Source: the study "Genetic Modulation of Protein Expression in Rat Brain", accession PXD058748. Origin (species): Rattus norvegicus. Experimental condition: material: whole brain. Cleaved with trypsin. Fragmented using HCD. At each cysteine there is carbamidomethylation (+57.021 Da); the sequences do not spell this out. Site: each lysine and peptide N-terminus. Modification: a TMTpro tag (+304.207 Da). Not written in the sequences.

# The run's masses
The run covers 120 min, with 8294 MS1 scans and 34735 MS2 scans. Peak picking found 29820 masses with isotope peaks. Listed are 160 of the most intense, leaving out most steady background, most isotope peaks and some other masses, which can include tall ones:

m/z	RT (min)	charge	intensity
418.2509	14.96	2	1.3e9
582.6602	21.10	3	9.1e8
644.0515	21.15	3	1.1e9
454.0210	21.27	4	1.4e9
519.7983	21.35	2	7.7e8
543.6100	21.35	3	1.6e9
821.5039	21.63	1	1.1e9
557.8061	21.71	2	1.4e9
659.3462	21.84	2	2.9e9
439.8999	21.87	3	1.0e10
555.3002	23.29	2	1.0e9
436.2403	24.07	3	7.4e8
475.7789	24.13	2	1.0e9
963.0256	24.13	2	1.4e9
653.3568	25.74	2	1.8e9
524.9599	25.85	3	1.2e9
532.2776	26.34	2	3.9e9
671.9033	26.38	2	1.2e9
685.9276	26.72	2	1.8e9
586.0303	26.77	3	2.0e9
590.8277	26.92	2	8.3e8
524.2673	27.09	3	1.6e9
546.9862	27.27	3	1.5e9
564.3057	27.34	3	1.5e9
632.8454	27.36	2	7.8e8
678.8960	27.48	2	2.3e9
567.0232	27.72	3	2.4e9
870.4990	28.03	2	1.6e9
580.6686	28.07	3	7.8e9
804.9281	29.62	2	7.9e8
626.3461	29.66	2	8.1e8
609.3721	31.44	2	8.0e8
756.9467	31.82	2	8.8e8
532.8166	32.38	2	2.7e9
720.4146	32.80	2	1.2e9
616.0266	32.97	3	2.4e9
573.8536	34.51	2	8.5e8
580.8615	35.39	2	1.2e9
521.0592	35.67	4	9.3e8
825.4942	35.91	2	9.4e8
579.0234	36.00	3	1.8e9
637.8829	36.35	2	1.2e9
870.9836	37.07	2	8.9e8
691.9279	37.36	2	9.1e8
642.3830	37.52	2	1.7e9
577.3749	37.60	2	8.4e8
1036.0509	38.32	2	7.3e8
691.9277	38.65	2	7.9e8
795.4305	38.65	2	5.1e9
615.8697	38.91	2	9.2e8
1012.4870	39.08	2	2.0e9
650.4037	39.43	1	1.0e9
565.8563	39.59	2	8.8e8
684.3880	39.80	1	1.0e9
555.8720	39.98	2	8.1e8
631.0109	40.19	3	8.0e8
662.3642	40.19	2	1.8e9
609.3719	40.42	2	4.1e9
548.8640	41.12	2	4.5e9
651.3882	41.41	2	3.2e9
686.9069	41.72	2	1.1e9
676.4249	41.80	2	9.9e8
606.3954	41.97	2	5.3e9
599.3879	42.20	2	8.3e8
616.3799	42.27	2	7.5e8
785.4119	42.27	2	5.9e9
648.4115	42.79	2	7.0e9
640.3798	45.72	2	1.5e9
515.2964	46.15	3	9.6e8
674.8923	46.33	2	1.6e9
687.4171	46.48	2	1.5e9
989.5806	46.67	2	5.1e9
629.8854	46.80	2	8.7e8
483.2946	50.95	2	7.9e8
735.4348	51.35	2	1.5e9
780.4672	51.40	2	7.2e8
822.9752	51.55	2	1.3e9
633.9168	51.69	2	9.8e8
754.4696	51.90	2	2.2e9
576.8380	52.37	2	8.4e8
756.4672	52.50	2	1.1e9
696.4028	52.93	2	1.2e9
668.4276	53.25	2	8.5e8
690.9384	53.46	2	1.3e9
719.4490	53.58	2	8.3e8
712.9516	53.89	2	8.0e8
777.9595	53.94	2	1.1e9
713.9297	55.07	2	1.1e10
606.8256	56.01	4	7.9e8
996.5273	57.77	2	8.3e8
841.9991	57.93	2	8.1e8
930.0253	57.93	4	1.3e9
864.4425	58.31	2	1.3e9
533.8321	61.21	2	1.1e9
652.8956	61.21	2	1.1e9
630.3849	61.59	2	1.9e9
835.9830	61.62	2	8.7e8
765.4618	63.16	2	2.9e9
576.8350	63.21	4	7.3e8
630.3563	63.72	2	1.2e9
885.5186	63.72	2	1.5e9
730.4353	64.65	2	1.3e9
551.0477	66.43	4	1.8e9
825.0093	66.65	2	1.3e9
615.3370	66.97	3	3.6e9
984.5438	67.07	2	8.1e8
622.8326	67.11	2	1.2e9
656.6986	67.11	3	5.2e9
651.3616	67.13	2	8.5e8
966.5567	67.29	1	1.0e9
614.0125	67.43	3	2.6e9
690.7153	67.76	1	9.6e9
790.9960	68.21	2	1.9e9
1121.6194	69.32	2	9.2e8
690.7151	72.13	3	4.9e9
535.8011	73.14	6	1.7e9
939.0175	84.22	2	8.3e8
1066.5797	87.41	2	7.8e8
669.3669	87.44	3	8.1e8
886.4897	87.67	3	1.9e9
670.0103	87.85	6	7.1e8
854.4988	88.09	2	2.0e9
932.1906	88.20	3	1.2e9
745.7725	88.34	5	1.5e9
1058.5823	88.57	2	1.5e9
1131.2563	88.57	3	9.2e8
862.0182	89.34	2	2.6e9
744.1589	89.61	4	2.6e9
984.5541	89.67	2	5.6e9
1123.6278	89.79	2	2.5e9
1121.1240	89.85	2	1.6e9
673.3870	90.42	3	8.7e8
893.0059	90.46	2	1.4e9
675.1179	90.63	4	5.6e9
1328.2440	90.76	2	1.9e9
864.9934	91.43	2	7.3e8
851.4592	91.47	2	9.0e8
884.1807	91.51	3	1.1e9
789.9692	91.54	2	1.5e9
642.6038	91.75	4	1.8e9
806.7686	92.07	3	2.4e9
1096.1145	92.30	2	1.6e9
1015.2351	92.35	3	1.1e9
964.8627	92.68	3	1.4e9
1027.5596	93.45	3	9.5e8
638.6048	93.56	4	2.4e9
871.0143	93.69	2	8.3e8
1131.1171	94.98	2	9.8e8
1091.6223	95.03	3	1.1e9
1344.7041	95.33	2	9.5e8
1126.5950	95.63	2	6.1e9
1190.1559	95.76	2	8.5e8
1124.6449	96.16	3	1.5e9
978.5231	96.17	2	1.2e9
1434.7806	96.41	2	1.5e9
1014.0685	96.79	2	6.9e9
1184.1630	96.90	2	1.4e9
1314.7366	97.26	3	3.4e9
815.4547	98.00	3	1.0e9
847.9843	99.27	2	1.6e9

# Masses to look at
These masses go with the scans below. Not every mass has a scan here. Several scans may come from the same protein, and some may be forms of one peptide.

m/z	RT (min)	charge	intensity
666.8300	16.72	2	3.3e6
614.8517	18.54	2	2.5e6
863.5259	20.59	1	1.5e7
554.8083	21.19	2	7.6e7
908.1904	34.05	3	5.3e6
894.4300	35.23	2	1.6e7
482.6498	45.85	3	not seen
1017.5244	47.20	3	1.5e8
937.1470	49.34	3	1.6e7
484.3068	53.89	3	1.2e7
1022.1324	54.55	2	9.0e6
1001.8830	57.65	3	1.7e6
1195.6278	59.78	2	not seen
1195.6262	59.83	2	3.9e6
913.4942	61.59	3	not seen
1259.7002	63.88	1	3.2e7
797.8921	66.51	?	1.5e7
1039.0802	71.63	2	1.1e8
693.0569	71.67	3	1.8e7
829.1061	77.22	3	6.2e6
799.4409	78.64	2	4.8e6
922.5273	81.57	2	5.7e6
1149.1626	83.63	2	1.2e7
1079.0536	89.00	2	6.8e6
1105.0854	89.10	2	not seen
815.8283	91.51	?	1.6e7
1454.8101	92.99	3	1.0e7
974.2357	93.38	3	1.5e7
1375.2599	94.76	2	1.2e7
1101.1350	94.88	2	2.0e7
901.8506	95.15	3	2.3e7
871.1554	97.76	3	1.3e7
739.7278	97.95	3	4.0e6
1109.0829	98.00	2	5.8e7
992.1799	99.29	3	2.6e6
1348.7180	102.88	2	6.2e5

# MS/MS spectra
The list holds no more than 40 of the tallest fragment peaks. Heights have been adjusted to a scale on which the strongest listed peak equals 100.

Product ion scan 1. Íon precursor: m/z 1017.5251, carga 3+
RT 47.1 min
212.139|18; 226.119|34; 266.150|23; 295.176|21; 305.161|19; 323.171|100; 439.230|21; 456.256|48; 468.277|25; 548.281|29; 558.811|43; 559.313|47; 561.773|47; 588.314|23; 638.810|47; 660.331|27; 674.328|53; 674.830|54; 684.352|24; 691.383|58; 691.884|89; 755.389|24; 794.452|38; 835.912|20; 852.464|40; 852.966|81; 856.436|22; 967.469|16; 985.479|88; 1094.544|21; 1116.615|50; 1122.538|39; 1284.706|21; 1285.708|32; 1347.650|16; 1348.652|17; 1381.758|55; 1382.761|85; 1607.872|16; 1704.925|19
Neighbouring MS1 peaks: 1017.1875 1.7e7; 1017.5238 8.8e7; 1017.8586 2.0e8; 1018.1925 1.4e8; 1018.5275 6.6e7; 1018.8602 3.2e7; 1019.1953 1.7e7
Top candidate: YSEATEHPGAPPQPPAPPQPGLAPPSR [confident]
Peaks accounted for:
- 226.119: internal PQ
- 266.150: internal APP
- 323.171: internal PPQ
- 439.230: y4-NH3
- 456.256: y4
- 468.277: b1
- 548.281: internal PGAPPQ
- 558.811: y11^2
- 559.313: y11^2 M+1
- 561.773: b7^2
- 588.314: internal PPQPPA
- 638.810: b9^2
- 674.328: b10^2
- 674.830: b10^2 M+1
- 684.352: b3
- 691.383: y14^2
- 691.884: y14^2 M+1
- 755.389: b4
- 794.452: y8
- 852.464: y17^2
- 852.966: y17^2 M+1
- 856.436: b5
- 967.469: b6-H2O
- 985.479: b6
- 1094.544: a7
- 1116.615: y11
- 1122.538: b7
- 1284.706: y13
- 1285.708: y13 M+1
- 1347.650: b10
- 1348.652: b10 M+1
- 1381.758: y14
- 1382.761: y14 M+1

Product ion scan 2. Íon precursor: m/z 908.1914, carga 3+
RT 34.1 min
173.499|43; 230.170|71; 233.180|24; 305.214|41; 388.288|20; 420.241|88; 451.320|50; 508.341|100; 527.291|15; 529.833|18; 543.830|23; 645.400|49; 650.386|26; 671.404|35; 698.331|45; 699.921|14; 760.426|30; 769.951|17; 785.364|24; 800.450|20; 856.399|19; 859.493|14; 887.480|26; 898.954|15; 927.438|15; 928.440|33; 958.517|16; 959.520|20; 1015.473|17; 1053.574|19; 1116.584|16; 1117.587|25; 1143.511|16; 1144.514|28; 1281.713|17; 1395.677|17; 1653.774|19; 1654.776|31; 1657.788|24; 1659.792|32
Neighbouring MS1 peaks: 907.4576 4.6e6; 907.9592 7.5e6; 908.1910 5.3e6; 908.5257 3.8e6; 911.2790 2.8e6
Top candidate: DKPHVNVGTIGHVDHGK [confident]
Peaks accounted for:
- 305.214: tag ion
- 420.241: b1
- 451.320: y1
- 508.341: y2
- 527.291: y7^2
- 543.830: b4^2
- 645.400: y3
- 650.386: b6^2
- 699.921: b7^2
- 760.426: y4
- 769.951: b9-H2O^2
- 859.493: y5
- 887.480: y14^2
- 1053.574: y7

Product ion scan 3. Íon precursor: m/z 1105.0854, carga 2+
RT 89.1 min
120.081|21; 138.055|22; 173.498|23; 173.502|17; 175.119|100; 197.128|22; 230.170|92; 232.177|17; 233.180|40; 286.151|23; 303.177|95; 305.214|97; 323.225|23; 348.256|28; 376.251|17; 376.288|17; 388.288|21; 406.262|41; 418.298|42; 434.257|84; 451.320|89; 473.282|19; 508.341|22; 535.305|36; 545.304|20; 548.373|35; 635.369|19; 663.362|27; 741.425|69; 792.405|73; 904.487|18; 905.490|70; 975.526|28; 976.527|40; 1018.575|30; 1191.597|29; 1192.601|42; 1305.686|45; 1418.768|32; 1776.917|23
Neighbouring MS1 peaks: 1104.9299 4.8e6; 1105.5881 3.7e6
Top candidate: ETQELLSEAYPVLEQR [confident]
Peaks accounted for:
- 175.119: y1
- 197.128: internal PV
- 286.151: y2-NH3
- 303.177: y2
- 305.214: tag ion
- 406.262: a1
- 434.257: b1
- 535.305: b2
- 545.304: y4
- 635.369: a3
- 663.362: b3
- 741.425: y6
- 792.405: b4
- 904.487: y7
- 905.490: b5
- 975.526: y8
- 1018.575: b6
- 1191.597: y10
- 1192.601: y10 M+1
- 1305.686: b9

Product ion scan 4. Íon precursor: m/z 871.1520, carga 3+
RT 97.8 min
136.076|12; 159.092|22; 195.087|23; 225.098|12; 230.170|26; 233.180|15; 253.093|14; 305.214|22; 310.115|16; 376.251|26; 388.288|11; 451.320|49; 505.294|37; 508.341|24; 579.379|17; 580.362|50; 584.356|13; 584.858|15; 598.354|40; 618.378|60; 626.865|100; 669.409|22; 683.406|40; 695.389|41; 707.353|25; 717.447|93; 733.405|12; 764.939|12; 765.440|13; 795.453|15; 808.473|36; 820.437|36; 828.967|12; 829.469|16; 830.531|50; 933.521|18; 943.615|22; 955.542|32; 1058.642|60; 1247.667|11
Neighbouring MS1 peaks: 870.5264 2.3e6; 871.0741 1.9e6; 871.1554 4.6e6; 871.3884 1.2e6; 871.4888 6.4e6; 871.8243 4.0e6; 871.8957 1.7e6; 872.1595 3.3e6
Top candidate: AELVLLDHGLYQFLDEK [probable]
Peaks accounted for:
- 136.076: immonium Y
- 195.087: internal HG
- 225.098: internal DH-CO
- 253.093: internal DH
- 305.214: tag ion
- 310.115: internal DHG
- 376.251: b1
- 451.320: y1
- 505.294: b2
- 580.362: y2
- 598.354: b8^2
- 618.378: b3
- 626.865: b9^2
- 683.406: b10^2
- 695.389: y3
- 717.447: b4
- 764.939: b11^2
- 765.440: b11^2 M+1
- 808.473: y4
- 828.967: b12^2
- 829.469: b12^2 M+1
- 830.531: b5
- 943.615: b6
- 955.542: y5
- 1058.642: b7

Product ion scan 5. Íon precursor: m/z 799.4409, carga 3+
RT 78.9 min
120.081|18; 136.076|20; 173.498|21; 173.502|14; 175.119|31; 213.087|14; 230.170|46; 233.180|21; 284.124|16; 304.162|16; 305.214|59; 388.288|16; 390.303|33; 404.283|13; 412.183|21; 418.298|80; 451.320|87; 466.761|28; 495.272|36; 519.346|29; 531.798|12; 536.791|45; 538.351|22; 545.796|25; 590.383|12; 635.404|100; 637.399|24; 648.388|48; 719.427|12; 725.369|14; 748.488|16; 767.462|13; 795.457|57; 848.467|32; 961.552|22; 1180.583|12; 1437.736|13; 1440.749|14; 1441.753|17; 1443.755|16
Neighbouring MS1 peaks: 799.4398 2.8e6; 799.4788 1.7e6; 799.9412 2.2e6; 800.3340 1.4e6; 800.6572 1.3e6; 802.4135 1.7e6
Top candidate: LTEFHGTFPDAQLPSK [confident]
Peaks accounted for:
- 120.081: immonium F
- 213.087: internal PD
- 284.124: internal PDA
- 305.214: tag ion
- 390.303: a1
- 412.183: internal PDAQ
- 418.298: b1
- 451.320: y1
- 466.761: b5^2
- 495.272: b6^2
- 519.346: b2
- 536.791: b7-H2O^2
- 538.351: y2
- 545.796: b7^2
- 635.404: y3
- 648.388: b3
- 725.369: b10^2
- 748.488: y4
- 767.462: a4
- 795.457: b4

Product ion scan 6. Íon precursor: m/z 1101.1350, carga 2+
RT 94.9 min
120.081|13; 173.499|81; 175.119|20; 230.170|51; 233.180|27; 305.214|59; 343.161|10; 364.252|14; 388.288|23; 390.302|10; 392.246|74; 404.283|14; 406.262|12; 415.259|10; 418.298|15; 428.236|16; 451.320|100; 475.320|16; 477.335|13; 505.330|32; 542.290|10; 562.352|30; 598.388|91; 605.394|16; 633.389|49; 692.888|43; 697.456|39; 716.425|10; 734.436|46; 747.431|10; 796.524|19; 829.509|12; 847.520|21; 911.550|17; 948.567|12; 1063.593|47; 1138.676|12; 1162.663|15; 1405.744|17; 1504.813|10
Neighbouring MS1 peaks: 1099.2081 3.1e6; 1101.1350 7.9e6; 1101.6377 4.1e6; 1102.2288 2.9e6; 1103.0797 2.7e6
Top candidate: SIGATLTDVQDVVFK [confident]
Peaks accounted for:
- 120.081: immonium F
- 305.214: tag ion
- 343.161: internal DVQ
- 364.252: a1
- 392.246: b1
- 451.320: y1
- 477.335: a2
- 505.330: b2
- 562.352: b3
- 598.388: y2
- 605.394: a4
- 633.389: b4
- 697.456: y3
- 716.425: b5-H2O
- 734.436: b5
- 796.524: y4
- 829.509: b6-H2O
- 847.520: b6
- 911.550: y5
- 948.567: b7
- 1063.593: b8
- 1138.676: y7
- 1162.663: b9
- 1405.744: b11
- 1504.813: b12

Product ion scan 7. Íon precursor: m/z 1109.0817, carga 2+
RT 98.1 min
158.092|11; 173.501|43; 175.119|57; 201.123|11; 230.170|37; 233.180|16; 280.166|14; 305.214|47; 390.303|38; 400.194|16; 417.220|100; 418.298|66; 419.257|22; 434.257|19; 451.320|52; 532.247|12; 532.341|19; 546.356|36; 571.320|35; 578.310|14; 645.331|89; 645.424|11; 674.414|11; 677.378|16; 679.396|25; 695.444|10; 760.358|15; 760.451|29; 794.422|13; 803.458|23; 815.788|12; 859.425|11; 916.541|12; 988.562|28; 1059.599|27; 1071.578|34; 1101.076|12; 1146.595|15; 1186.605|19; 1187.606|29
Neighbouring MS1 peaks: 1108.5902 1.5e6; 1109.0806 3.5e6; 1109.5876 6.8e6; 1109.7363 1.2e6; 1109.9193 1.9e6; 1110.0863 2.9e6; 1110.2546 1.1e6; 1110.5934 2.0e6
Top candidate: LQQELDDLVVDLDNQR [confident]
Peaks accounted for:
- 158.092: y1-NH3
- 175.119: y1
- 305.214: tag ion
- 390.303: a1
- 400.194: y3-NH3
- 417.220: y3
- 418.298: b1
- 532.247: y4
- 546.356: b2
- 645.331: y5
- 674.414: b3
- 760.358: y6
- 803.458: b4
- 859.425: y7
- 916.541: b5
- 1071.578: y9
- 1146.595: b7
- 1186.605: y10

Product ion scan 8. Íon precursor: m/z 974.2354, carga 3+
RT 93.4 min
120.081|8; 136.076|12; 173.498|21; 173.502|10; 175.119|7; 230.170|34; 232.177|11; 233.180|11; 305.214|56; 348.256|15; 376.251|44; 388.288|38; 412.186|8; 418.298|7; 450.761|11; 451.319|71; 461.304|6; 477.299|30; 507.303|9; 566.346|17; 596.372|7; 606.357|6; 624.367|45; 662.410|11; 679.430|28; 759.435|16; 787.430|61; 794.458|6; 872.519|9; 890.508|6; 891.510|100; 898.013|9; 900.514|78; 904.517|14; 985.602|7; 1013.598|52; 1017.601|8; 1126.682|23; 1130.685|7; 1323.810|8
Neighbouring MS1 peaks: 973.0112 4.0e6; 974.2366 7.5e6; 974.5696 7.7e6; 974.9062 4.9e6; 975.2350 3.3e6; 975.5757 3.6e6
Top candidate: ATFYLLIGSANAAKPDLDK [confident]
Peaks accounted for:
- 120.081: immonium F
- 136.076: immonium Y
- 305.214: tag ion
- 348.256: a1
- 376.251: b1
- 412.186: internal TFY
- 451.319: y1
- 477.299: b2
- 566.346: y2
- 596.372: a3
- 606.357: b3-H2O
- 624.367: b3
- 662.410: y6^2
- 679.430: y3
- 759.435: a4
- 787.430: b4
- 794.458: y4
- 872.519: a5
- 891.510: y5
- 898.013: y12^2
- 900.514: b5
- 985.602: a6
- 1013.598: b6
- 1126.682: b7
- 1323.810: y6

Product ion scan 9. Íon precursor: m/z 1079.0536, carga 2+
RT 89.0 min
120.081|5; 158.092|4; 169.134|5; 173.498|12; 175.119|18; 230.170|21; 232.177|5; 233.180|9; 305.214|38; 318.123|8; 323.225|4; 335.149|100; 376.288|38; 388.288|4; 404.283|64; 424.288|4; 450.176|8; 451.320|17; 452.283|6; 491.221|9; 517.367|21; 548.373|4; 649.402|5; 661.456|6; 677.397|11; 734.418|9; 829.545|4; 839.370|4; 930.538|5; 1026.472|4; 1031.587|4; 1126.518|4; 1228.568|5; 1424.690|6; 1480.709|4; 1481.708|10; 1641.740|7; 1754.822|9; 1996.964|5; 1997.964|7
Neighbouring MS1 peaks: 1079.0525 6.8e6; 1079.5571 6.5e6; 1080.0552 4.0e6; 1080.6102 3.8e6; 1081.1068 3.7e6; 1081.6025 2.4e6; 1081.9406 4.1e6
Top candidate: VLCGPVTTSVFLEDCR [confident]
Peaks accounted for:
- 120.081: immonium F
- 158.092: y1-NH3
- 175.119: y1
- 305.214: tag ion
- 318.123: y2-NH3
- 335.149: y2
- 376.288: a1
- 404.283: b1
- 450.176: y3
- 517.367: b2
- 649.402: a3
- 677.397: b3
- 734.418: b4
- 839.370: y6
- 930.538: b6
- 1031.587: b7
- 1126.518: y9
- 1480.709: y13

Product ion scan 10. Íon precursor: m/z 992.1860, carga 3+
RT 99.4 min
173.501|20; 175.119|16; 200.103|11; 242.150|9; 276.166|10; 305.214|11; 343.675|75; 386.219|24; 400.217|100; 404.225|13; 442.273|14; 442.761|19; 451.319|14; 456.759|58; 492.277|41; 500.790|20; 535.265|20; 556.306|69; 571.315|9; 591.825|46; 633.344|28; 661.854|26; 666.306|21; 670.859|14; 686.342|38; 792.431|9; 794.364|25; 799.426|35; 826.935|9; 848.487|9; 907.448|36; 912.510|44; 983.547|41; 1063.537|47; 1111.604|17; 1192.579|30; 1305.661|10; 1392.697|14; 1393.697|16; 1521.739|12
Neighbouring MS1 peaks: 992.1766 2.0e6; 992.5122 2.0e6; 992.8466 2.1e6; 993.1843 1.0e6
Top candidate: HEDLLAQATGIESLEGVLQMMQTR [probable]
Peaks accounted for:
- 175.119: y1
- 200.103: internal AQ
- 242.150: internal LQ
- 276.166: y2
- 305.214: tag ion
- 343.675: b3^2
- 400.217: b4^2
- 404.225: y3
- 442.273: b1
- 456.759: b5^2
- 492.277: b6^2
- 535.265: y4
- 556.306: b7^2
- 571.315: b2
- 591.825: b8^2
- 633.344: b9-H2O^2
- 661.854: b10-H2O^2
- 666.306: y5
- 670.859: b10^2
- 686.342: b3
- 794.364: y6
- 799.426: b4
- 907.448: y7
- 912.510: b5
- 983.547: b6
- 1063.537: y9
- 1111.604: b7
- 1192.579: y10
- 1305.661: y11
- 1392.697: y12
- 1393.697: y12 M+1
- 1521.739: y13

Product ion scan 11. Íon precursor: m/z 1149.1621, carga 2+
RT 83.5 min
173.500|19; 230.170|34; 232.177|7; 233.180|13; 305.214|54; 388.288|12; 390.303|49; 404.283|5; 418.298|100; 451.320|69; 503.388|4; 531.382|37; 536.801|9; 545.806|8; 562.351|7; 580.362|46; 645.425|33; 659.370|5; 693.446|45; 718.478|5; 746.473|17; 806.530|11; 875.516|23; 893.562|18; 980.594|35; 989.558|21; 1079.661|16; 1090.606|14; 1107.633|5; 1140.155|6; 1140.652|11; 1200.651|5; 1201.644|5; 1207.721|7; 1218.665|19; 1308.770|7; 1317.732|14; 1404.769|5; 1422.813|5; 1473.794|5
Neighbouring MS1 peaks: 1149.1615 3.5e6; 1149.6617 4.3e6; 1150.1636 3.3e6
Top candidate: ILNTENTQVSSIIEK [confident]
Peaks accounted for:
- 305.214: tag ion
- 390.303: a1
- 418.298: b1
- 451.320: y1
- 503.388: a2
- 531.382: b2
- 562.351: y2-H2O
- 580.362: y2
- 645.425: b3
- 693.446: y3
- 718.478: a4
- 746.473: b4
- 806.530: y4
- 875.516: b5
- 893.562: y5
- 980.594: y6
- 989.558: b6
- 1079.661: y7
- 1090.606: b7
- 1140.155: precursor-H2O^2
- 1140.652: precursor-NH3^2
- 1200.651: b8-H2O
- 1201.644: b8-NH3
- 1207.721: y8
- 1218.665: b8
- 1308.770: y9
- 1317.732: b9
- 1404.769: b10
- 1422.813: y10
- 1473.794: b11-H2O

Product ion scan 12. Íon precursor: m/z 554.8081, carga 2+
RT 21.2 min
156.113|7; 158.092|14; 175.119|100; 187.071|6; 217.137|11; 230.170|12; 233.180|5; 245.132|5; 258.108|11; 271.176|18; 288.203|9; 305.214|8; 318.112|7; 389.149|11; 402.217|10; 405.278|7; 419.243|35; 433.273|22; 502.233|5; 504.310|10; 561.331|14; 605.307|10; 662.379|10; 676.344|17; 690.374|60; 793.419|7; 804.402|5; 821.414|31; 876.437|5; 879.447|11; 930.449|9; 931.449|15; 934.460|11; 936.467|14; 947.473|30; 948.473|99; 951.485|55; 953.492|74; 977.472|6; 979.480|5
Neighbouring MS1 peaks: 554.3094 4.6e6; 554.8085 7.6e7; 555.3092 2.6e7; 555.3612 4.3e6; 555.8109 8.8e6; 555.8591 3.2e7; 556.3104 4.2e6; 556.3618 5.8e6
Top candidate: QAGEMIR [confident]
Peaks accounted for:
- 158.092: y1-NH3
- 175.119: y1
- 187.071: internal GE
- 217.137: internal MI-CO
- 245.132: internal MI
- 258.108: internal AGE
- 271.176: y2-NH3
- 288.203: y2
- 305.214: tag ion
- 318.112: internal GEM
- 389.149: internal AGEM
- 402.217: y3-NH3
- 405.278: a1
- 419.243: y3
- 433.273: b1
- 504.310: b2
- 561.331: b3
- 605.307: y5
- 662.379: a4
- 676.344: y6
- 690.374: b4
- 793.419: a5
- 821.414: b5

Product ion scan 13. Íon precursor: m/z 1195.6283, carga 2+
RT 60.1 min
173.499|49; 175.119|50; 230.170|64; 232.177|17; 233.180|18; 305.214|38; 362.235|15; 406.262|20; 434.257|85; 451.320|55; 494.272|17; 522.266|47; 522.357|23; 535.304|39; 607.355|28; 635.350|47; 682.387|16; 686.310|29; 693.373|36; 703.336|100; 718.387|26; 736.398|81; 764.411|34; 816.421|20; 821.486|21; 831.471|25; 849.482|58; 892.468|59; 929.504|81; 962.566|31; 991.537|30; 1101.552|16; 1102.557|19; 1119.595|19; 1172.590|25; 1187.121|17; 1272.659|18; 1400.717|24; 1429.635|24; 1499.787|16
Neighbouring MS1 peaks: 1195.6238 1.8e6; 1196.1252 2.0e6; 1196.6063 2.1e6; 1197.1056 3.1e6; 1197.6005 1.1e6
Top candidate: ETTGAQVQVAGDLLPNSTER [confident]
Peaks accounted for:
- 175.119: y1
- 305.214: tag ion
- 406.262: a1
- 434.257: b1
- 535.304: b2
- 686.310: y6-NH3
- 693.373: b4
- 703.336: y6
- 764.411: b5
- 816.421: y7
- 892.468: b6
- 929.504: y8
- 991.537: b7
- 1101.552: y10
- 1102.557: y10 M+1
- 1119.595: b8
- 1172.590: y11
- 1187.121: precursor-NH3^2

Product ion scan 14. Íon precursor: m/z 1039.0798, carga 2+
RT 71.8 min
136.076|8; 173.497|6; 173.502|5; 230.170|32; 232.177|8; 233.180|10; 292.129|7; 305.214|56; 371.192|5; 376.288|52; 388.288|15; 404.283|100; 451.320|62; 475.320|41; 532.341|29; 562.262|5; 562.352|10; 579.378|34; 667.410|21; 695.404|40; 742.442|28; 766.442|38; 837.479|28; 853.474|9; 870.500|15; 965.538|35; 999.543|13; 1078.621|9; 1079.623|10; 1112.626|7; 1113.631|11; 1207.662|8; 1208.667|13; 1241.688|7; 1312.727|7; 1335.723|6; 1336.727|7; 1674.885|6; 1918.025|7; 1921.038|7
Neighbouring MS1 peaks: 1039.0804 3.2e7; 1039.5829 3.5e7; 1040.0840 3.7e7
Top candidate: VAGYAAQLEQYQK [confident]
Peaks accounted for:
- 136.076: immonium Y
- 292.129: internal QY
- 305.214: tag ion
- 371.192: internal QLE
- 376.288: a1
- 404.283: b1
- 451.320: y1
- 475.320: b2
- 532.341: b3
- 562.352: y2-NH3
- 579.378: y2
- 667.410: a4
- 695.404: b4
- 742.442: y3
- 766.442: b5
- 837.479: b6
- 853.474: y4-NH3
- 870.500: y4
- 965.538: b7
- 999.543: y5
- 1078.621: b8
- 1079.623: b8 M+1
- 1112.626: y6
- 1207.662: b9
- 1335.723: b10
- 1336.727: b10 M+1

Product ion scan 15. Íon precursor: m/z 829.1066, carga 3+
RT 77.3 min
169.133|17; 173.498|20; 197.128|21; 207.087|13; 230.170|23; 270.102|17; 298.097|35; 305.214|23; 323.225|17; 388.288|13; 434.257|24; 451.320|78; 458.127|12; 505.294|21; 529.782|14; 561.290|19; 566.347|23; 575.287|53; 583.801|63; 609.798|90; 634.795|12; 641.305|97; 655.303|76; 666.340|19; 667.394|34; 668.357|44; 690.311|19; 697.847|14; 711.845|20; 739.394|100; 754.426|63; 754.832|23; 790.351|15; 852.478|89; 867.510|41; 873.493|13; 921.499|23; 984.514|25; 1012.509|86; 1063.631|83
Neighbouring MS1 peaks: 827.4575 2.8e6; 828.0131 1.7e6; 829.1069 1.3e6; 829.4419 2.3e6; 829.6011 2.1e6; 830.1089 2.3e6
Top candidate: EAYALCHCLPVLSTDK [confident]
Peaks accounted for:
- 169.133: internal PV-CO
- 197.128: internal PV
- 270.102: internal CH-CO
- 298.097: internal CH
- 305.214: tag ion
- 434.257: b1
- 451.320: y1
- 458.127: internal CHC
- 505.294: b2
- 566.347: y2
- 575.287: b7^2
- 655.303: b8^2
- 667.394: y3
- 668.357: b3
- 711.845: b9^2
- 739.394: b4
- 754.426: y4
- 852.478: b5
- 867.510: y5
- 984.514: a6
- 1012.509: b6
- 1063.631: y7

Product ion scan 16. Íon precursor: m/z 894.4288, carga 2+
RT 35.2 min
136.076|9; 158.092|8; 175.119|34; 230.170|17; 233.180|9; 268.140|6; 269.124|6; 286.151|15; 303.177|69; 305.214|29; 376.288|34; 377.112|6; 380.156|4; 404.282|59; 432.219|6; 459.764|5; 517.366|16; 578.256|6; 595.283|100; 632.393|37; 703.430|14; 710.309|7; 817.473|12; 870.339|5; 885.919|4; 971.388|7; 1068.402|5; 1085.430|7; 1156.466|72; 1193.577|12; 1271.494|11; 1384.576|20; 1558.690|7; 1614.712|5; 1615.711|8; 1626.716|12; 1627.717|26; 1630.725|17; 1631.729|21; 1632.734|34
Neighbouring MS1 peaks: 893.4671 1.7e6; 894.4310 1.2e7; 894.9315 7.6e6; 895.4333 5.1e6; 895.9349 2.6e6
Top candidate: VLDANTCDYEQR [confident]
Peaks accounted for:
- 136.076: immonium Y
- 158.092: y1-NH3
- 175.119: y1
- 286.151: y2-NH3
- 303.177: y2
- 305.214: tag ion
- 376.288: a1
- 377.112: internal TCD
- 404.282: b1
- 432.219: y3
- 517.366: b2
- 578.256: y4-NH3
- 595.283: y4
- 632.393: b3
- 703.430: b4
- 710.309: y5
- 817.473: b5
- 870.339: y6
- 885.919: precursor-NH3^2
- 971.388: y7
- 1068.402: y8-NH3
- 1085.430: y8
- 1156.466: y9
- 1193.577: b8
- 1271.494: y10
- 1384.576: y11

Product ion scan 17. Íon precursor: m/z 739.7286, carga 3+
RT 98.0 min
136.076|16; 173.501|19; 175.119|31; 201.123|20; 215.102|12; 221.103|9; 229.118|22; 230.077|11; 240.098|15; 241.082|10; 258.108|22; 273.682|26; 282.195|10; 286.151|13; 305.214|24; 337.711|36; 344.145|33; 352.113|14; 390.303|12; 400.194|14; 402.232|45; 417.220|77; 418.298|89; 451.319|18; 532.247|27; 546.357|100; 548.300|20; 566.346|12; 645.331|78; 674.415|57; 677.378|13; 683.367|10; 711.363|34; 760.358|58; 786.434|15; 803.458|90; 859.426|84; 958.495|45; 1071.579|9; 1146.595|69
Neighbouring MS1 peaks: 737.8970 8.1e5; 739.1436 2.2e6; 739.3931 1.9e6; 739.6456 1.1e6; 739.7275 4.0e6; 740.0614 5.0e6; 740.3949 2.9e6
The same neutral mass as scan 7, at another charge and at about the same time. Shared peaks include scan 7's b7, y1, y3, y4, y5, y6, y7 and y9.
Top candidate: LQQELDDLVVDLDNQR [confident]
Peaks accounted for:
- 175.119: y1
- 201.123: internal LD-CO
- 215.102: internal VD
- 229.118: internal LD
- 230.077: internal DN
- 240.098: internal QE-H2O
- 258.108: internal QE
- 286.151: y2-NH3
- 305.214: tag ion
- 344.145: internal LDD
- 390.303: a1
- 400.194: y3-NH3
- 417.220: y3
- 418.298: b1
- 532.247: y4
- 546.357: b2
- 645.331: y5
- 674.415: b3
- 760.358: y6
- 786.434: b4-NH3
- 803.458: b4
- 859.426: y7
- 958.495: y8
- 1071.579: y9
- 1146.595: b7

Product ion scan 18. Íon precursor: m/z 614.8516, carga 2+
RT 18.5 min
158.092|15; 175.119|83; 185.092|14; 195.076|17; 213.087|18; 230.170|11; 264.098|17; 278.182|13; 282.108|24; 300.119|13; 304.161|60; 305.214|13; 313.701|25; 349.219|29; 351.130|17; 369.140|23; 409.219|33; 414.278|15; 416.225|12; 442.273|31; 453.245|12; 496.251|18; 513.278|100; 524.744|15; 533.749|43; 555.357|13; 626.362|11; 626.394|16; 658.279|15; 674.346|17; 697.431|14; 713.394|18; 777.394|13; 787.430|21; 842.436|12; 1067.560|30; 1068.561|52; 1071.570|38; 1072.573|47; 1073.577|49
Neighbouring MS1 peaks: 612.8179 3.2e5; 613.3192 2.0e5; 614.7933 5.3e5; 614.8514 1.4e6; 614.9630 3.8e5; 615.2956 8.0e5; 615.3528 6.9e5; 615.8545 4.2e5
Top candidate: HLAAVEER [confident]
Peaks accounted for:
- 158.092: y1-NH3
- 175.119: y1
- 304.161: y2
- 305.214: tag ion
- 349.219: b4^2
- 414.278: a1
- 442.273: b1
- 555.357: b2
- 626.394: b3
- 674.346: y6
- 697.431: b4
- 787.430: y7

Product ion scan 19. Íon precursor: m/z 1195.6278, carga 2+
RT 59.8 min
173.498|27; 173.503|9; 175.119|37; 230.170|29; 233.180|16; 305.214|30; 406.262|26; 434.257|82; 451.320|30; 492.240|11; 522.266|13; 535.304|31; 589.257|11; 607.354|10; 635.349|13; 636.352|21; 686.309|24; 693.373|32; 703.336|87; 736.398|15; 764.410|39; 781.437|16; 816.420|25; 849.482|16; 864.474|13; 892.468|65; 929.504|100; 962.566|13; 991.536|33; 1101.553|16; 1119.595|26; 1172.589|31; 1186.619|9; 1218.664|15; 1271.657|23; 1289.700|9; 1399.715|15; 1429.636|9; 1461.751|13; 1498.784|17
The same precursor as scan 13 and at about the same time. Shared peaks include scan 13's b7, b8, y1, y6, y7, y8, y10 and y11.
Top candidate: ETTGAQVQVAGDLLPNSTER [confident]
Peaks accounted for:
- 175.119: y1
- 305.214: tag ion
- 406.262: a1
- 434.257: b1
- 492.240: y4
- 535.304: b2
- 589.257: y5-NH3
- 636.352: b3
- 686.309: y6-NH3
- 693.373: b4
- 703.336: y6
- 764.410: b5
- 816.420: y7
- 864.474: a6
- 892.468: b6
- 929.504: y8
- 991.536: b7
- 1101.553: y10
- 1119.595: b8
- 1172.589: y11
- 1186.619: precursor-H2O^2
- 1218.664: b9
- 1271.657: y12
- 1289.700: b10
- 1399.715: y13
- 1461.751: b12
- 1498.784: y14

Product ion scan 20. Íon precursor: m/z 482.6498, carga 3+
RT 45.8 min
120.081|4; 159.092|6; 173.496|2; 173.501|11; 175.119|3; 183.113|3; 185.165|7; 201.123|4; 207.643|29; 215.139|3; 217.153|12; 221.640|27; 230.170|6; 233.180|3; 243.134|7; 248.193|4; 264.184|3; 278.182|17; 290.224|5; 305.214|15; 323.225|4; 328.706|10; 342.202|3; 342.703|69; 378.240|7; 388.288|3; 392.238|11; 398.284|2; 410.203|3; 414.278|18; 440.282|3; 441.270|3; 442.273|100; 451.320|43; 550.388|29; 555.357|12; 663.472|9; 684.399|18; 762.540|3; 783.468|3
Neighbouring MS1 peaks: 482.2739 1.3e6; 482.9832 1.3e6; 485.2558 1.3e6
Top candidate: HIEVIVK [confident]
Peaks accounted for:
- 215.139: internal IE-CO
- 221.640: b1^2
- 243.134: internal IE
- 278.182: b2^2
- 305.214: tag ion
- 342.202: internal IEV
- 342.703: b3^2
- 392.238: b4^2
- 414.278: a1
- 441.270: internal EVIV
- 442.273: b1
- 451.320: y1
- 550.388: y2
- 555.357: b2
- 663.472: y3
- 684.399: b3
- 762.540: y4
- 783.468: b4

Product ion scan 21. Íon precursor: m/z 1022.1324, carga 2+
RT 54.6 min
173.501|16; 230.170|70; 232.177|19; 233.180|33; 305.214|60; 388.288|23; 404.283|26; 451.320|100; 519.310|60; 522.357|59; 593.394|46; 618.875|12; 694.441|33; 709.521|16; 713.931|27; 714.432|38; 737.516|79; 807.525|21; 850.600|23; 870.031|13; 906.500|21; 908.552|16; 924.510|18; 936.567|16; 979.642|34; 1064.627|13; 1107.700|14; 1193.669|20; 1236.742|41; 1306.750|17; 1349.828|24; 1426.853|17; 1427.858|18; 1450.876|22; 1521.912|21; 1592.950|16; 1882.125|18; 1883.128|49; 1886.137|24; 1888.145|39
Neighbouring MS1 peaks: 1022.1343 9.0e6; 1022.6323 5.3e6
Top candidate: KIEQELTAAK [confident]
Peaks accounted for:
- 305.214: tag ion
- 451.320: y1
- 522.357: y2
- 593.394: y3
- 618.875: b5^2
- 694.441: y4
- 709.521: a1
- 737.516: b1
- 807.525: y5
- 850.600: b2
- 936.567: y6
- 979.642: b3
- 1064.627: y7
- 1107.700: b4
- 1193.669: y8
- 1236.742: b5
- 1306.750: y9
- 1349.828: b6
- 1450.876: b7
- 1521.912: b8
- 1592.950: b9

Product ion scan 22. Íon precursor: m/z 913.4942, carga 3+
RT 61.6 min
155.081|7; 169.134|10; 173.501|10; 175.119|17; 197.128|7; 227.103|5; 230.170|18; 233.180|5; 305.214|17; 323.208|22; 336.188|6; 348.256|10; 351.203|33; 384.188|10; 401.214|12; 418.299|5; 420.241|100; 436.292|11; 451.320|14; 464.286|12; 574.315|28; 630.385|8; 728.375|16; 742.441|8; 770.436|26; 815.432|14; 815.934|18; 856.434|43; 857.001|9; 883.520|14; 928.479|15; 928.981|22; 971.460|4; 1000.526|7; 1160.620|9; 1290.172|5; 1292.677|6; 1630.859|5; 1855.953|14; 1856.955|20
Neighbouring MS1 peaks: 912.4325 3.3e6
Top candidate: DPGPVIPEPEKDGAPMVPER [confident]
Peaks accounted for:
- 155.081: internal PG
- 169.134: internal PV-CO
- 175.119: y1
- 197.128: internal PV
- 227.103: internal PE
- 305.214: tag ion
- 351.203: internal PGPV
- 384.188: y3-NH3
- 401.214: y3
- 420.241: b1
- 464.286: internal PGPVI
- 574.315: b3
- 728.375: y6
- 742.441: a5
- 770.436: b5
- 815.432: y12^2
- 815.934: y12^2 M+1
- 856.434: y8
- 883.520: b6
- 928.479: y14^2
- 928.981: y14^2 M+1
- 971.460: y9
- 1000.526: internal PEPEKD
- 1160.620: b17-H2O^2
- 1855.953: y14
- 1856.955: y14 M+1

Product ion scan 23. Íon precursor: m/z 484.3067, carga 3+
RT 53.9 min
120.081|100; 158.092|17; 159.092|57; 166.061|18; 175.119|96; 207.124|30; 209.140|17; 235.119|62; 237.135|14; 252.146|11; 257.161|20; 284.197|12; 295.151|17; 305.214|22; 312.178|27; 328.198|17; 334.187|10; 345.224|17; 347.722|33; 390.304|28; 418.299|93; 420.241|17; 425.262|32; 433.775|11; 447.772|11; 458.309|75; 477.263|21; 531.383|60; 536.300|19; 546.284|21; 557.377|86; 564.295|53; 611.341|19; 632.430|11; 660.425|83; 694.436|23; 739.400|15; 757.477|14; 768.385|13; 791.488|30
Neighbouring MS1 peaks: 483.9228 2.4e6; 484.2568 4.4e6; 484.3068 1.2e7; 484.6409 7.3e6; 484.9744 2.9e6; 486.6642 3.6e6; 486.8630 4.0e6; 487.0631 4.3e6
Top candidate: ILEPHVIAVR [confident]
Peaks accounted for:
- 158.092: y1-NH3
- 175.119: y1
- 207.124: internal PH-CO
- 209.140: internal HV-CO
- 235.119: internal PH
- 237.135: internal HV
- 257.161: y2-NH3
- 284.197: internal VIA
- 305.214: tag ion
- 328.198: y3-NH3
- 334.187: internal PHV
- 345.224: y3
- 347.722: y6^2
- 390.304: a1
- 418.299: b1
- 447.772: b5^2
- 458.309: y4
- 531.383: b2
- 557.377: y5
- 632.430: a3
- 660.425: b3
- 694.436: y6
- 757.477: b4
- 791.488: y7

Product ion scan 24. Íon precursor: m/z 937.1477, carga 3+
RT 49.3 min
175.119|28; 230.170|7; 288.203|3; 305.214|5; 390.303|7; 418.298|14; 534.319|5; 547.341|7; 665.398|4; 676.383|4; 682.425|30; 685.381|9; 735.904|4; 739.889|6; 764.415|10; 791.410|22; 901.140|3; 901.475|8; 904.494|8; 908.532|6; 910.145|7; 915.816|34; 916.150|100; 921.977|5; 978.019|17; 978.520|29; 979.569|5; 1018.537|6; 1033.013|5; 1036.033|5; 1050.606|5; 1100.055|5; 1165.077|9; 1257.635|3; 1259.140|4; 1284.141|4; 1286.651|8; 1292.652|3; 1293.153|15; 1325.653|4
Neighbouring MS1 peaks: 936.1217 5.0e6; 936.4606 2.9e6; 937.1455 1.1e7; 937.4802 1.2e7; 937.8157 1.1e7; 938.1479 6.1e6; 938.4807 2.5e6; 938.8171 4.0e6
Top candidate: LEEDINSSM[+15.9949]TNSTAASRPPVTLR [confident]
Peaks accounted for:
- 175.119: y1
- 288.203: y2
- 305.214: tag ion
- 390.303: a1
- 418.298: b1
- 534.319: y10^2
- 547.341: b2
- 665.398: y6-NH3
- 676.383: b3
- 682.425: y6
- 685.381: y13^2
- 735.904: y14^2
- 791.410: b4
- 904.494: b5
- 908.532: y8-NH3
- 915.816: precursor-CH4SO^3
- 916.150: precursor-CH4SO^3 M+1
- 979.569: y9-NH3
- 1018.537: b6
- 1050.606: y10-NH3

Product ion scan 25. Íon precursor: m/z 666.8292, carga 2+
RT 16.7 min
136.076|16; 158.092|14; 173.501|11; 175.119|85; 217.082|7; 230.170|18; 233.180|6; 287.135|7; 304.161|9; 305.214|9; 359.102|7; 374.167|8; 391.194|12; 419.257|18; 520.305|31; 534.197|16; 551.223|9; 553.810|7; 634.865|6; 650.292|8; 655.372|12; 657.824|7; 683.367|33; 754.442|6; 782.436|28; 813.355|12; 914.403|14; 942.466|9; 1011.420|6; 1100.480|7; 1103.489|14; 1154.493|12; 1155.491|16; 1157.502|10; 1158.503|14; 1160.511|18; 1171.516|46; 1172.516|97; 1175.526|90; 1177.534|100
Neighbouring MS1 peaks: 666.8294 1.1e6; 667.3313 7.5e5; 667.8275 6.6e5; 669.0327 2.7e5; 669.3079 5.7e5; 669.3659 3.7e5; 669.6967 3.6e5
Top candidate: NTYVCSER [confident]
Peaks accounted for:
- 136.076: immonium Y
- 158.092: y1-NH3
- 175.119: y1
- 217.082: internal SE
- 287.135: y2-NH3
- 304.161: y2
- 305.214: tag ion
- 374.167: y3-NH3
- 391.194: y3
- 419.257: b1
- 520.305: b2
- 534.197: y4-NH3
- 551.223: y4
- 650.292: y5
- 655.372: a3
- 657.824: precursor-H2O^2
- 683.367: b3
- 754.442: a4
- 782.436: b4
- 813.355: y6
- 914.403: y7
- 942.466: b5

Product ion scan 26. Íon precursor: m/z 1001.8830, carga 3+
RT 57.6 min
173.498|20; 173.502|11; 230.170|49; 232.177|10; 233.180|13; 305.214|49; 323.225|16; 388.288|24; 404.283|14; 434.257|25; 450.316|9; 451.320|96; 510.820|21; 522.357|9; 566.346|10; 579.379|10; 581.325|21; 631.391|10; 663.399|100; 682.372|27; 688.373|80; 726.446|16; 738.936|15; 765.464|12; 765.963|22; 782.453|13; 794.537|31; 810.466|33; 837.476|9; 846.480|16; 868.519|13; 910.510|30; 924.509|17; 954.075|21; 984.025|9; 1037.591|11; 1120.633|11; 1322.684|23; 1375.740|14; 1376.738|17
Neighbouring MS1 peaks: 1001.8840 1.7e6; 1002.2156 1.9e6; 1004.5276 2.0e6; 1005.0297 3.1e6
Top candidate: GKPELQGSASQQM[+15.9949]LNFPDK [confident]
Peaks accounted for:
- 305.214: tag ion
- 451.320: y1
- 510.820: b4^2
- 566.346: y2
- 631.391: b6^2
- 663.399: y3
- 738.936: b9^2
- 782.453: b10^2
- 794.537: b2
- 810.466: y4
- 837.476: b11-H2O^2
- 846.480: b11^2
- 910.510: b12^2
- 924.509: y5
- 984.025: b13^2
- 1037.591: y6
- 1120.633: y7-CH4SO
- 1376.738: y9-CH4SO

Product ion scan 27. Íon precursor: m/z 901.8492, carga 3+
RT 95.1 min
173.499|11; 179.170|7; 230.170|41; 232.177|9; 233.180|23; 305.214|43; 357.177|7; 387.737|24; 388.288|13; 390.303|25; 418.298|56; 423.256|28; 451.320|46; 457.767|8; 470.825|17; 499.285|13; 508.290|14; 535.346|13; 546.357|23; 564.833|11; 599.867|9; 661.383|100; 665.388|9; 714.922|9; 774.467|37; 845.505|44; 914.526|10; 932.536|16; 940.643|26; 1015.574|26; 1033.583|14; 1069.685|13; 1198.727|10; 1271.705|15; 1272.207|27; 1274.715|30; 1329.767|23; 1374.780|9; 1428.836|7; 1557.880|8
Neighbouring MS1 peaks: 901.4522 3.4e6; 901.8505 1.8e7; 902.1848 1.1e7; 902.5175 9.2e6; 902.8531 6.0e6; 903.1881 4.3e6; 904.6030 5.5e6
Top candidate: LQDLASTIEVMEEGKK [confident]
Peaks accounted for:
- 305.214: tag ion
- 357.177: internal QDL
- 390.303: a1
- 418.298: b1
- 451.320: y1
- 470.825: y3^2
- 535.346: y4^2
- 546.357: b2
- 599.867: y5^2
- 661.383: b3
- 665.388: y6^2
- 714.922: y7^2
- 774.467: b4
- 845.505: b5
- 914.526: b6-H2O
- 932.536: b6
- 940.643: y3
- 1015.574: b7-H2O
- 1033.583: b7
- 1069.685: y4
- 1198.727: y5
- 1329.767: y6
- 1374.780: b10
- 1428.836: y7
- 1557.880: y8

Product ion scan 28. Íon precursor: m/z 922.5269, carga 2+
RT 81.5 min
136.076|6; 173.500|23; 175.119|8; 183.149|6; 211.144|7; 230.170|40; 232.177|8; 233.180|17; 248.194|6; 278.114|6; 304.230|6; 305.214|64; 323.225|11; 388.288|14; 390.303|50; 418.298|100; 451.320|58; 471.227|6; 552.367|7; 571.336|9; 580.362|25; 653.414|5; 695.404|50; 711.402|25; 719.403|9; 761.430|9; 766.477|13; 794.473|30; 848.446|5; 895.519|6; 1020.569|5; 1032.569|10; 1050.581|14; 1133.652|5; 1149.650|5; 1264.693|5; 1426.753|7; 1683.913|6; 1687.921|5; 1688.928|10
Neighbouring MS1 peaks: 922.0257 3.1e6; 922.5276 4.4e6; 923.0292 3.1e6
Top candidate: IYNVEPLMEK [confident]
Peaks accounted for:
- 136.076: immonium Y
- 183.149: internal PL-CO
- 211.144: internal PL
- 278.114: internal YN
- 305.214: tag ion
- 390.303: a1
- 418.298: b1
- 451.320: y1
- 471.227: internal EPLM
- 580.362: y2
- 695.404: b3
- 711.402: y3
- 766.477: a4
- 794.473: b4
- 1020.569: b6
- 1032.569: y6-H2O
- 1050.581: y6
- 1133.652: b7
- 1149.650: y7
- 1264.693: b8
- 1426.753: y9

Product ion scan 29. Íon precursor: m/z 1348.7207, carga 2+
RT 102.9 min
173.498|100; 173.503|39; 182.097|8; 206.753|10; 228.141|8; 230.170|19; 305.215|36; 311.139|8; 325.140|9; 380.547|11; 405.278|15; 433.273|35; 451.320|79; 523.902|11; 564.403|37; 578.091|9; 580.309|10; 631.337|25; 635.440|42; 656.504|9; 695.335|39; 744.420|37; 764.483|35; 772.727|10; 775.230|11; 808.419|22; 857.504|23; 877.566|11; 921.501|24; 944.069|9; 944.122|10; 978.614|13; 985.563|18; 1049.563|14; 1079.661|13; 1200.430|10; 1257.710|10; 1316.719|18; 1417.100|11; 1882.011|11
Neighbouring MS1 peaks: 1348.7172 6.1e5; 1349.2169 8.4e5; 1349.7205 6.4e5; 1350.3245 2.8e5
Top candidate: QM[+15.9949]DLLQEFYETTLEALK [confident]
Peaks accounted for:
- 305.215: tag ion
- 311.139: internal FY
- 405.278: a1
- 433.273: b1
- 451.320: y1
- 564.403: y2
- 580.309: b2
- 631.337: b3-CH4SO
- 635.440: y3
- 695.335: b3
- 744.420: b4-CH4SO
- 764.483: y4
- 808.419: b4
- 857.504: b5-CH4SO
- 877.566: y5
- 921.501: b5
- 978.614: y6
- 985.563: b6-CH4SO
- 1049.563: b6
- 1079.661: y7
- 1316.719: precursor-CH4SO^2

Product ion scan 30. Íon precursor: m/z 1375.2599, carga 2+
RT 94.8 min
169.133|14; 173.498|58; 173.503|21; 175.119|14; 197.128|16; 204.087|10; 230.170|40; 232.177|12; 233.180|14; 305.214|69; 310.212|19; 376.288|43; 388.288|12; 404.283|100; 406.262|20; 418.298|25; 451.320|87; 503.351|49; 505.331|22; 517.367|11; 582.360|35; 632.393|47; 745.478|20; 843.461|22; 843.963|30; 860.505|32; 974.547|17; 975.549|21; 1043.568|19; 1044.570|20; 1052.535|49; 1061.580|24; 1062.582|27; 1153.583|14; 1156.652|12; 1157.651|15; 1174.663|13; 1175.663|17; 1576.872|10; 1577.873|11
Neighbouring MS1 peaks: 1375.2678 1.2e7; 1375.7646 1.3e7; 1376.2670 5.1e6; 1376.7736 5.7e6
Top candidate: VVELDNSIPVLLTPSGNDMK [probable]
Peaks accounted for:
- 169.133: internal PV-CO
- 197.128: internal PV
- 305.214: tag ion
- 310.212: internal IPV
- 376.288: a1
- 404.283: b1
- 451.320: y1
- 503.351: b2
- 582.360: y2
- 632.393: b3
- 745.478: b4
- 860.505: b5
- 974.547: b6
- 975.549: b6 M+1
- 1043.568: b7-H2O
- 1044.570: b7-H2O M+1
- 1052.535: y7
- 1061.580: b7
- 1062.582: b7 M+1
- 1153.583: y8
- 1156.652: b8-H2O
- 1157.651: b8-H2O M+1
- 1174.663: b8
- 1175.663: b8 M+1

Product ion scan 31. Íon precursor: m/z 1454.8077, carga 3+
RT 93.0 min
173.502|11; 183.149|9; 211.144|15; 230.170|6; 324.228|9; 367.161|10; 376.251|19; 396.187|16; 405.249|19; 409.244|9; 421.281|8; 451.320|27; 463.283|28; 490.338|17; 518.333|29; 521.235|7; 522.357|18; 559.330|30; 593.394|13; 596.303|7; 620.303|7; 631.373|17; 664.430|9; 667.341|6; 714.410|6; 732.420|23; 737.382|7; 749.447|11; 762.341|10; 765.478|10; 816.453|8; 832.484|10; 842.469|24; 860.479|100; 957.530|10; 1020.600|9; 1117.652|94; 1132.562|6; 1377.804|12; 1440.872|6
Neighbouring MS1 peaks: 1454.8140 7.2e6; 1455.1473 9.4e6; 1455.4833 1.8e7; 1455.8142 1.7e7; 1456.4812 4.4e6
Top candidate: ASPATQPPPLLPPSNPGPDATVVGSAPTPLLPPSATAAAK [probable]
Peaks accounted for:
- 183.149: internal PL-CO
- 211.144: internal PL
- 324.228: internal PLL
- 367.161: internal PGPD
- 376.251: b1
- 396.187: internal PPSN
- 405.249: internal PPPL
- 409.244: internal PTPL
- 421.281: internal PPLL
- 451.320: y1
- 463.283: b2
- 518.333: internal PPPLL
- 522.357: y2
- 559.330: y9^2
- 593.394: y3
- 631.373: b4
- 664.430: y4
- 714.410: b5-H2O
- 732.420: b5
- 765.478: y5
- 832.484: a6
- 842.469: b6-H2O
- 860.479: b6
- 957.530: b7
- 1020.600: y8
- 1117.652: y9
- 1377.804: b11
- 1440.872: y12

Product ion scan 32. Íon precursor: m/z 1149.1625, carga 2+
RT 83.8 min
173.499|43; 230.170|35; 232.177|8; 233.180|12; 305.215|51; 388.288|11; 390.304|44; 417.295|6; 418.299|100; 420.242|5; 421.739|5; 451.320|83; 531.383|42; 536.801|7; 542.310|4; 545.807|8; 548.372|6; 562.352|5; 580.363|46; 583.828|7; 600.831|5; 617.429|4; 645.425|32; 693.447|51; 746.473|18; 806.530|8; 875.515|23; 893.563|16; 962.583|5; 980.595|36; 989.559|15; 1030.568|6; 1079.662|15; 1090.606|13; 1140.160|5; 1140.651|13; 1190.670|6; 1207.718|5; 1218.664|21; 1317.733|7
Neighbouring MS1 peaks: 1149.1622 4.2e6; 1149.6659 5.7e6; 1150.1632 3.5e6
The same precursor as scan 11 and at about the same time. Shared peaks include scan 11's y1, y2, y3, y4, y5, y6, y7 and y8.
Top candidate: ILNTENTQVSSIIEK [confident]
Peaks accounted for:
- 305.215: tag ion
- 390.304: a1
- 418.299: b1
- 451.320: y1
- 531.383: b2
- 562.352: y2-H2O
- 580.363: y2
- 617.429: a3
- 645.425: b3
- 693.447: y3
- 746.473: b4
- 806.530: y4
- 875.515: b5
- 893.563: y5
- 962.583: y6-H2O
- 980.595: y6
- 989.559: b6
- 1079.662: y7
- 1090.606: b7
- 1140.160: precursor-H2O^2
- 1140.651: precursor-NH3^2
- 1190.670: a8
- 1207.718: y8
- 1218.664: b8
- 1317.733: b9

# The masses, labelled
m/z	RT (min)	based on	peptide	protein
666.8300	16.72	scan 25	NTYVCSER	Mark3
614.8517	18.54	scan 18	HLAAVEER	Smarcc2
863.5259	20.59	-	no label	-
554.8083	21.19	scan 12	QAGEMIR	Impa1
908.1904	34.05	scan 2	DKPHVNVGTIGHVDHGK	Tufm
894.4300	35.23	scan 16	VLDANTCDYEQR	Mark3 (or a close relative)
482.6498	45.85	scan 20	HIEVIVK	Snx14
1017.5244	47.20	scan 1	YSEATEHPGAPPQPPAPPQPGLAPPSR	Map6
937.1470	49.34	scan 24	LEEDINSSM[+15.9949]TNSTAASRPPVTLR	Pcbp1
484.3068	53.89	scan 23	ILEPHVIAVR	Vps13a
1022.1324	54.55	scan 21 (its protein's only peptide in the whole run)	KIEQELTAAK	Chmp4b (rests on one peptide)
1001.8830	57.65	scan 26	GKPELQGSASQQM[+15.9949]LNFPDK	Smarcc2
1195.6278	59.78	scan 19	ETTGAQVQVAGDLLPNSTER	a variant or close relative of Pcbp1
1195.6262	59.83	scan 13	ETTGAQVQVAGDLLPNSTER	a variant or close relative of Pcbp1
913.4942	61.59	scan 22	DPGPVIPEPEKDGAPMVPER	Map6
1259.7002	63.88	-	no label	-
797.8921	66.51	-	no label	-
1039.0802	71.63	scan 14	VAGYAAQLEQYQK	Napa
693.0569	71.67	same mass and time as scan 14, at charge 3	VAGYAAQLEQYQK	Napa
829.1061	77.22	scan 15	EAYALCHCLPVLSTDK	Cops6
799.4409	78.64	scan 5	LTEFHGTFPDAQLPSK	Snx14
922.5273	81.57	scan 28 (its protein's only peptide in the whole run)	IYNVEPLMEK	Wdr45 (rests on one peptide)
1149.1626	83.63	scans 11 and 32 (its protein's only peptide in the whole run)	ILNTENTQVSSIIEK	Grik2 (rests on one peptide)
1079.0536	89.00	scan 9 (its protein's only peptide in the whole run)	VLCGPVTTSVFLEDCR	Tbcc (rests on one peptide)
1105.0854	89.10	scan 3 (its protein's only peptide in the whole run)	ETQELLSEAYPVLEQR	Vezt (rests on one peptide)
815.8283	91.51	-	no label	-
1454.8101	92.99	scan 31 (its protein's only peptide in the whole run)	ASPATQPPPLLPPSNPGPDATVVGSAPTPLLPPSATAAAK	Khdrbs1 (rests on one peptide)
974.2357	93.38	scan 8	ATFYLLIGSANAAKPDLDK	Tomm70
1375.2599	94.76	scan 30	VVELDNSIPVLLTPSGNDMK	Vps13a
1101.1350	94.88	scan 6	SIGATLTDVQDVVFK	Vps13a
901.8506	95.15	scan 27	LQDLASTIEVMEEGKK	Myh11
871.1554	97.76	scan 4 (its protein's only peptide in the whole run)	AELVLLDHGLYQFLDEK	Adck5 (rests on one peptide)
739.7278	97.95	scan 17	LQQELDDLVVDLDNQR	Myh11
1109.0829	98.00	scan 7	LQQELDDLVVDLDNQR	Myh11
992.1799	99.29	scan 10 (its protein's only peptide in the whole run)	HEDLLAQATGIESLEGVLQMMQTR	Cog5 (rests on one peptide)
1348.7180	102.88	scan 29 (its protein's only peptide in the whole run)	QM[+15.9949]DLLQEFYETTLEALK	Cops2 (rests on one peptide)

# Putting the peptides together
- Scans 1 and 22: 2 peptides of Microtubule-associated protein 6 (Map6, Q63560). These scans cover residues 33-59 and 769-788 of its 952 residues.
- Scans 5 and 20: 2 peptides of Sorting nexin 14 (Snx14, A0A8I6AT69). These scans cover residues 228-234 and 654-669 of its 1011 residues.
- Scans 6, 23 and 30: 3 peptides of Vacuolar protein sorting 13 homolog A (Vps13a, A0A8I6A4A2). These scans cover residues 2587-2616 and 2803-2817 of its 3167 residues.
- Scans 7, 17 and 27: 2 peptides of Myosin heavy chain 11 (Myh11, A0A8I5ZNN9). These scans cover residues 1387-1402 and 1432-1447 of its 1980 residues.
- Scans 13, 19 and 24: 2 peptides of Poly(rC) binding protein 1 (Pcbp1, A0A8I6AH91) or of its close relatives.
- Scans 16 and 25: 2 peptides of MAP/microtubule affinity-regulating kinase 3 (Mark3, Q8VHF0). These scans cover residues 506-513 and 726-737 of its 797 residues. 1 of the peptides could also come from a close relative.
- Scans 18 and 26: 2 peptides of SWI/SNF related, matrix associated, actin dependent regulator of chromatin, subfamily c, member 2 (Smarcc2, D4A510). These scans cover residues 577-595 and 906-913 of its 1247 residues.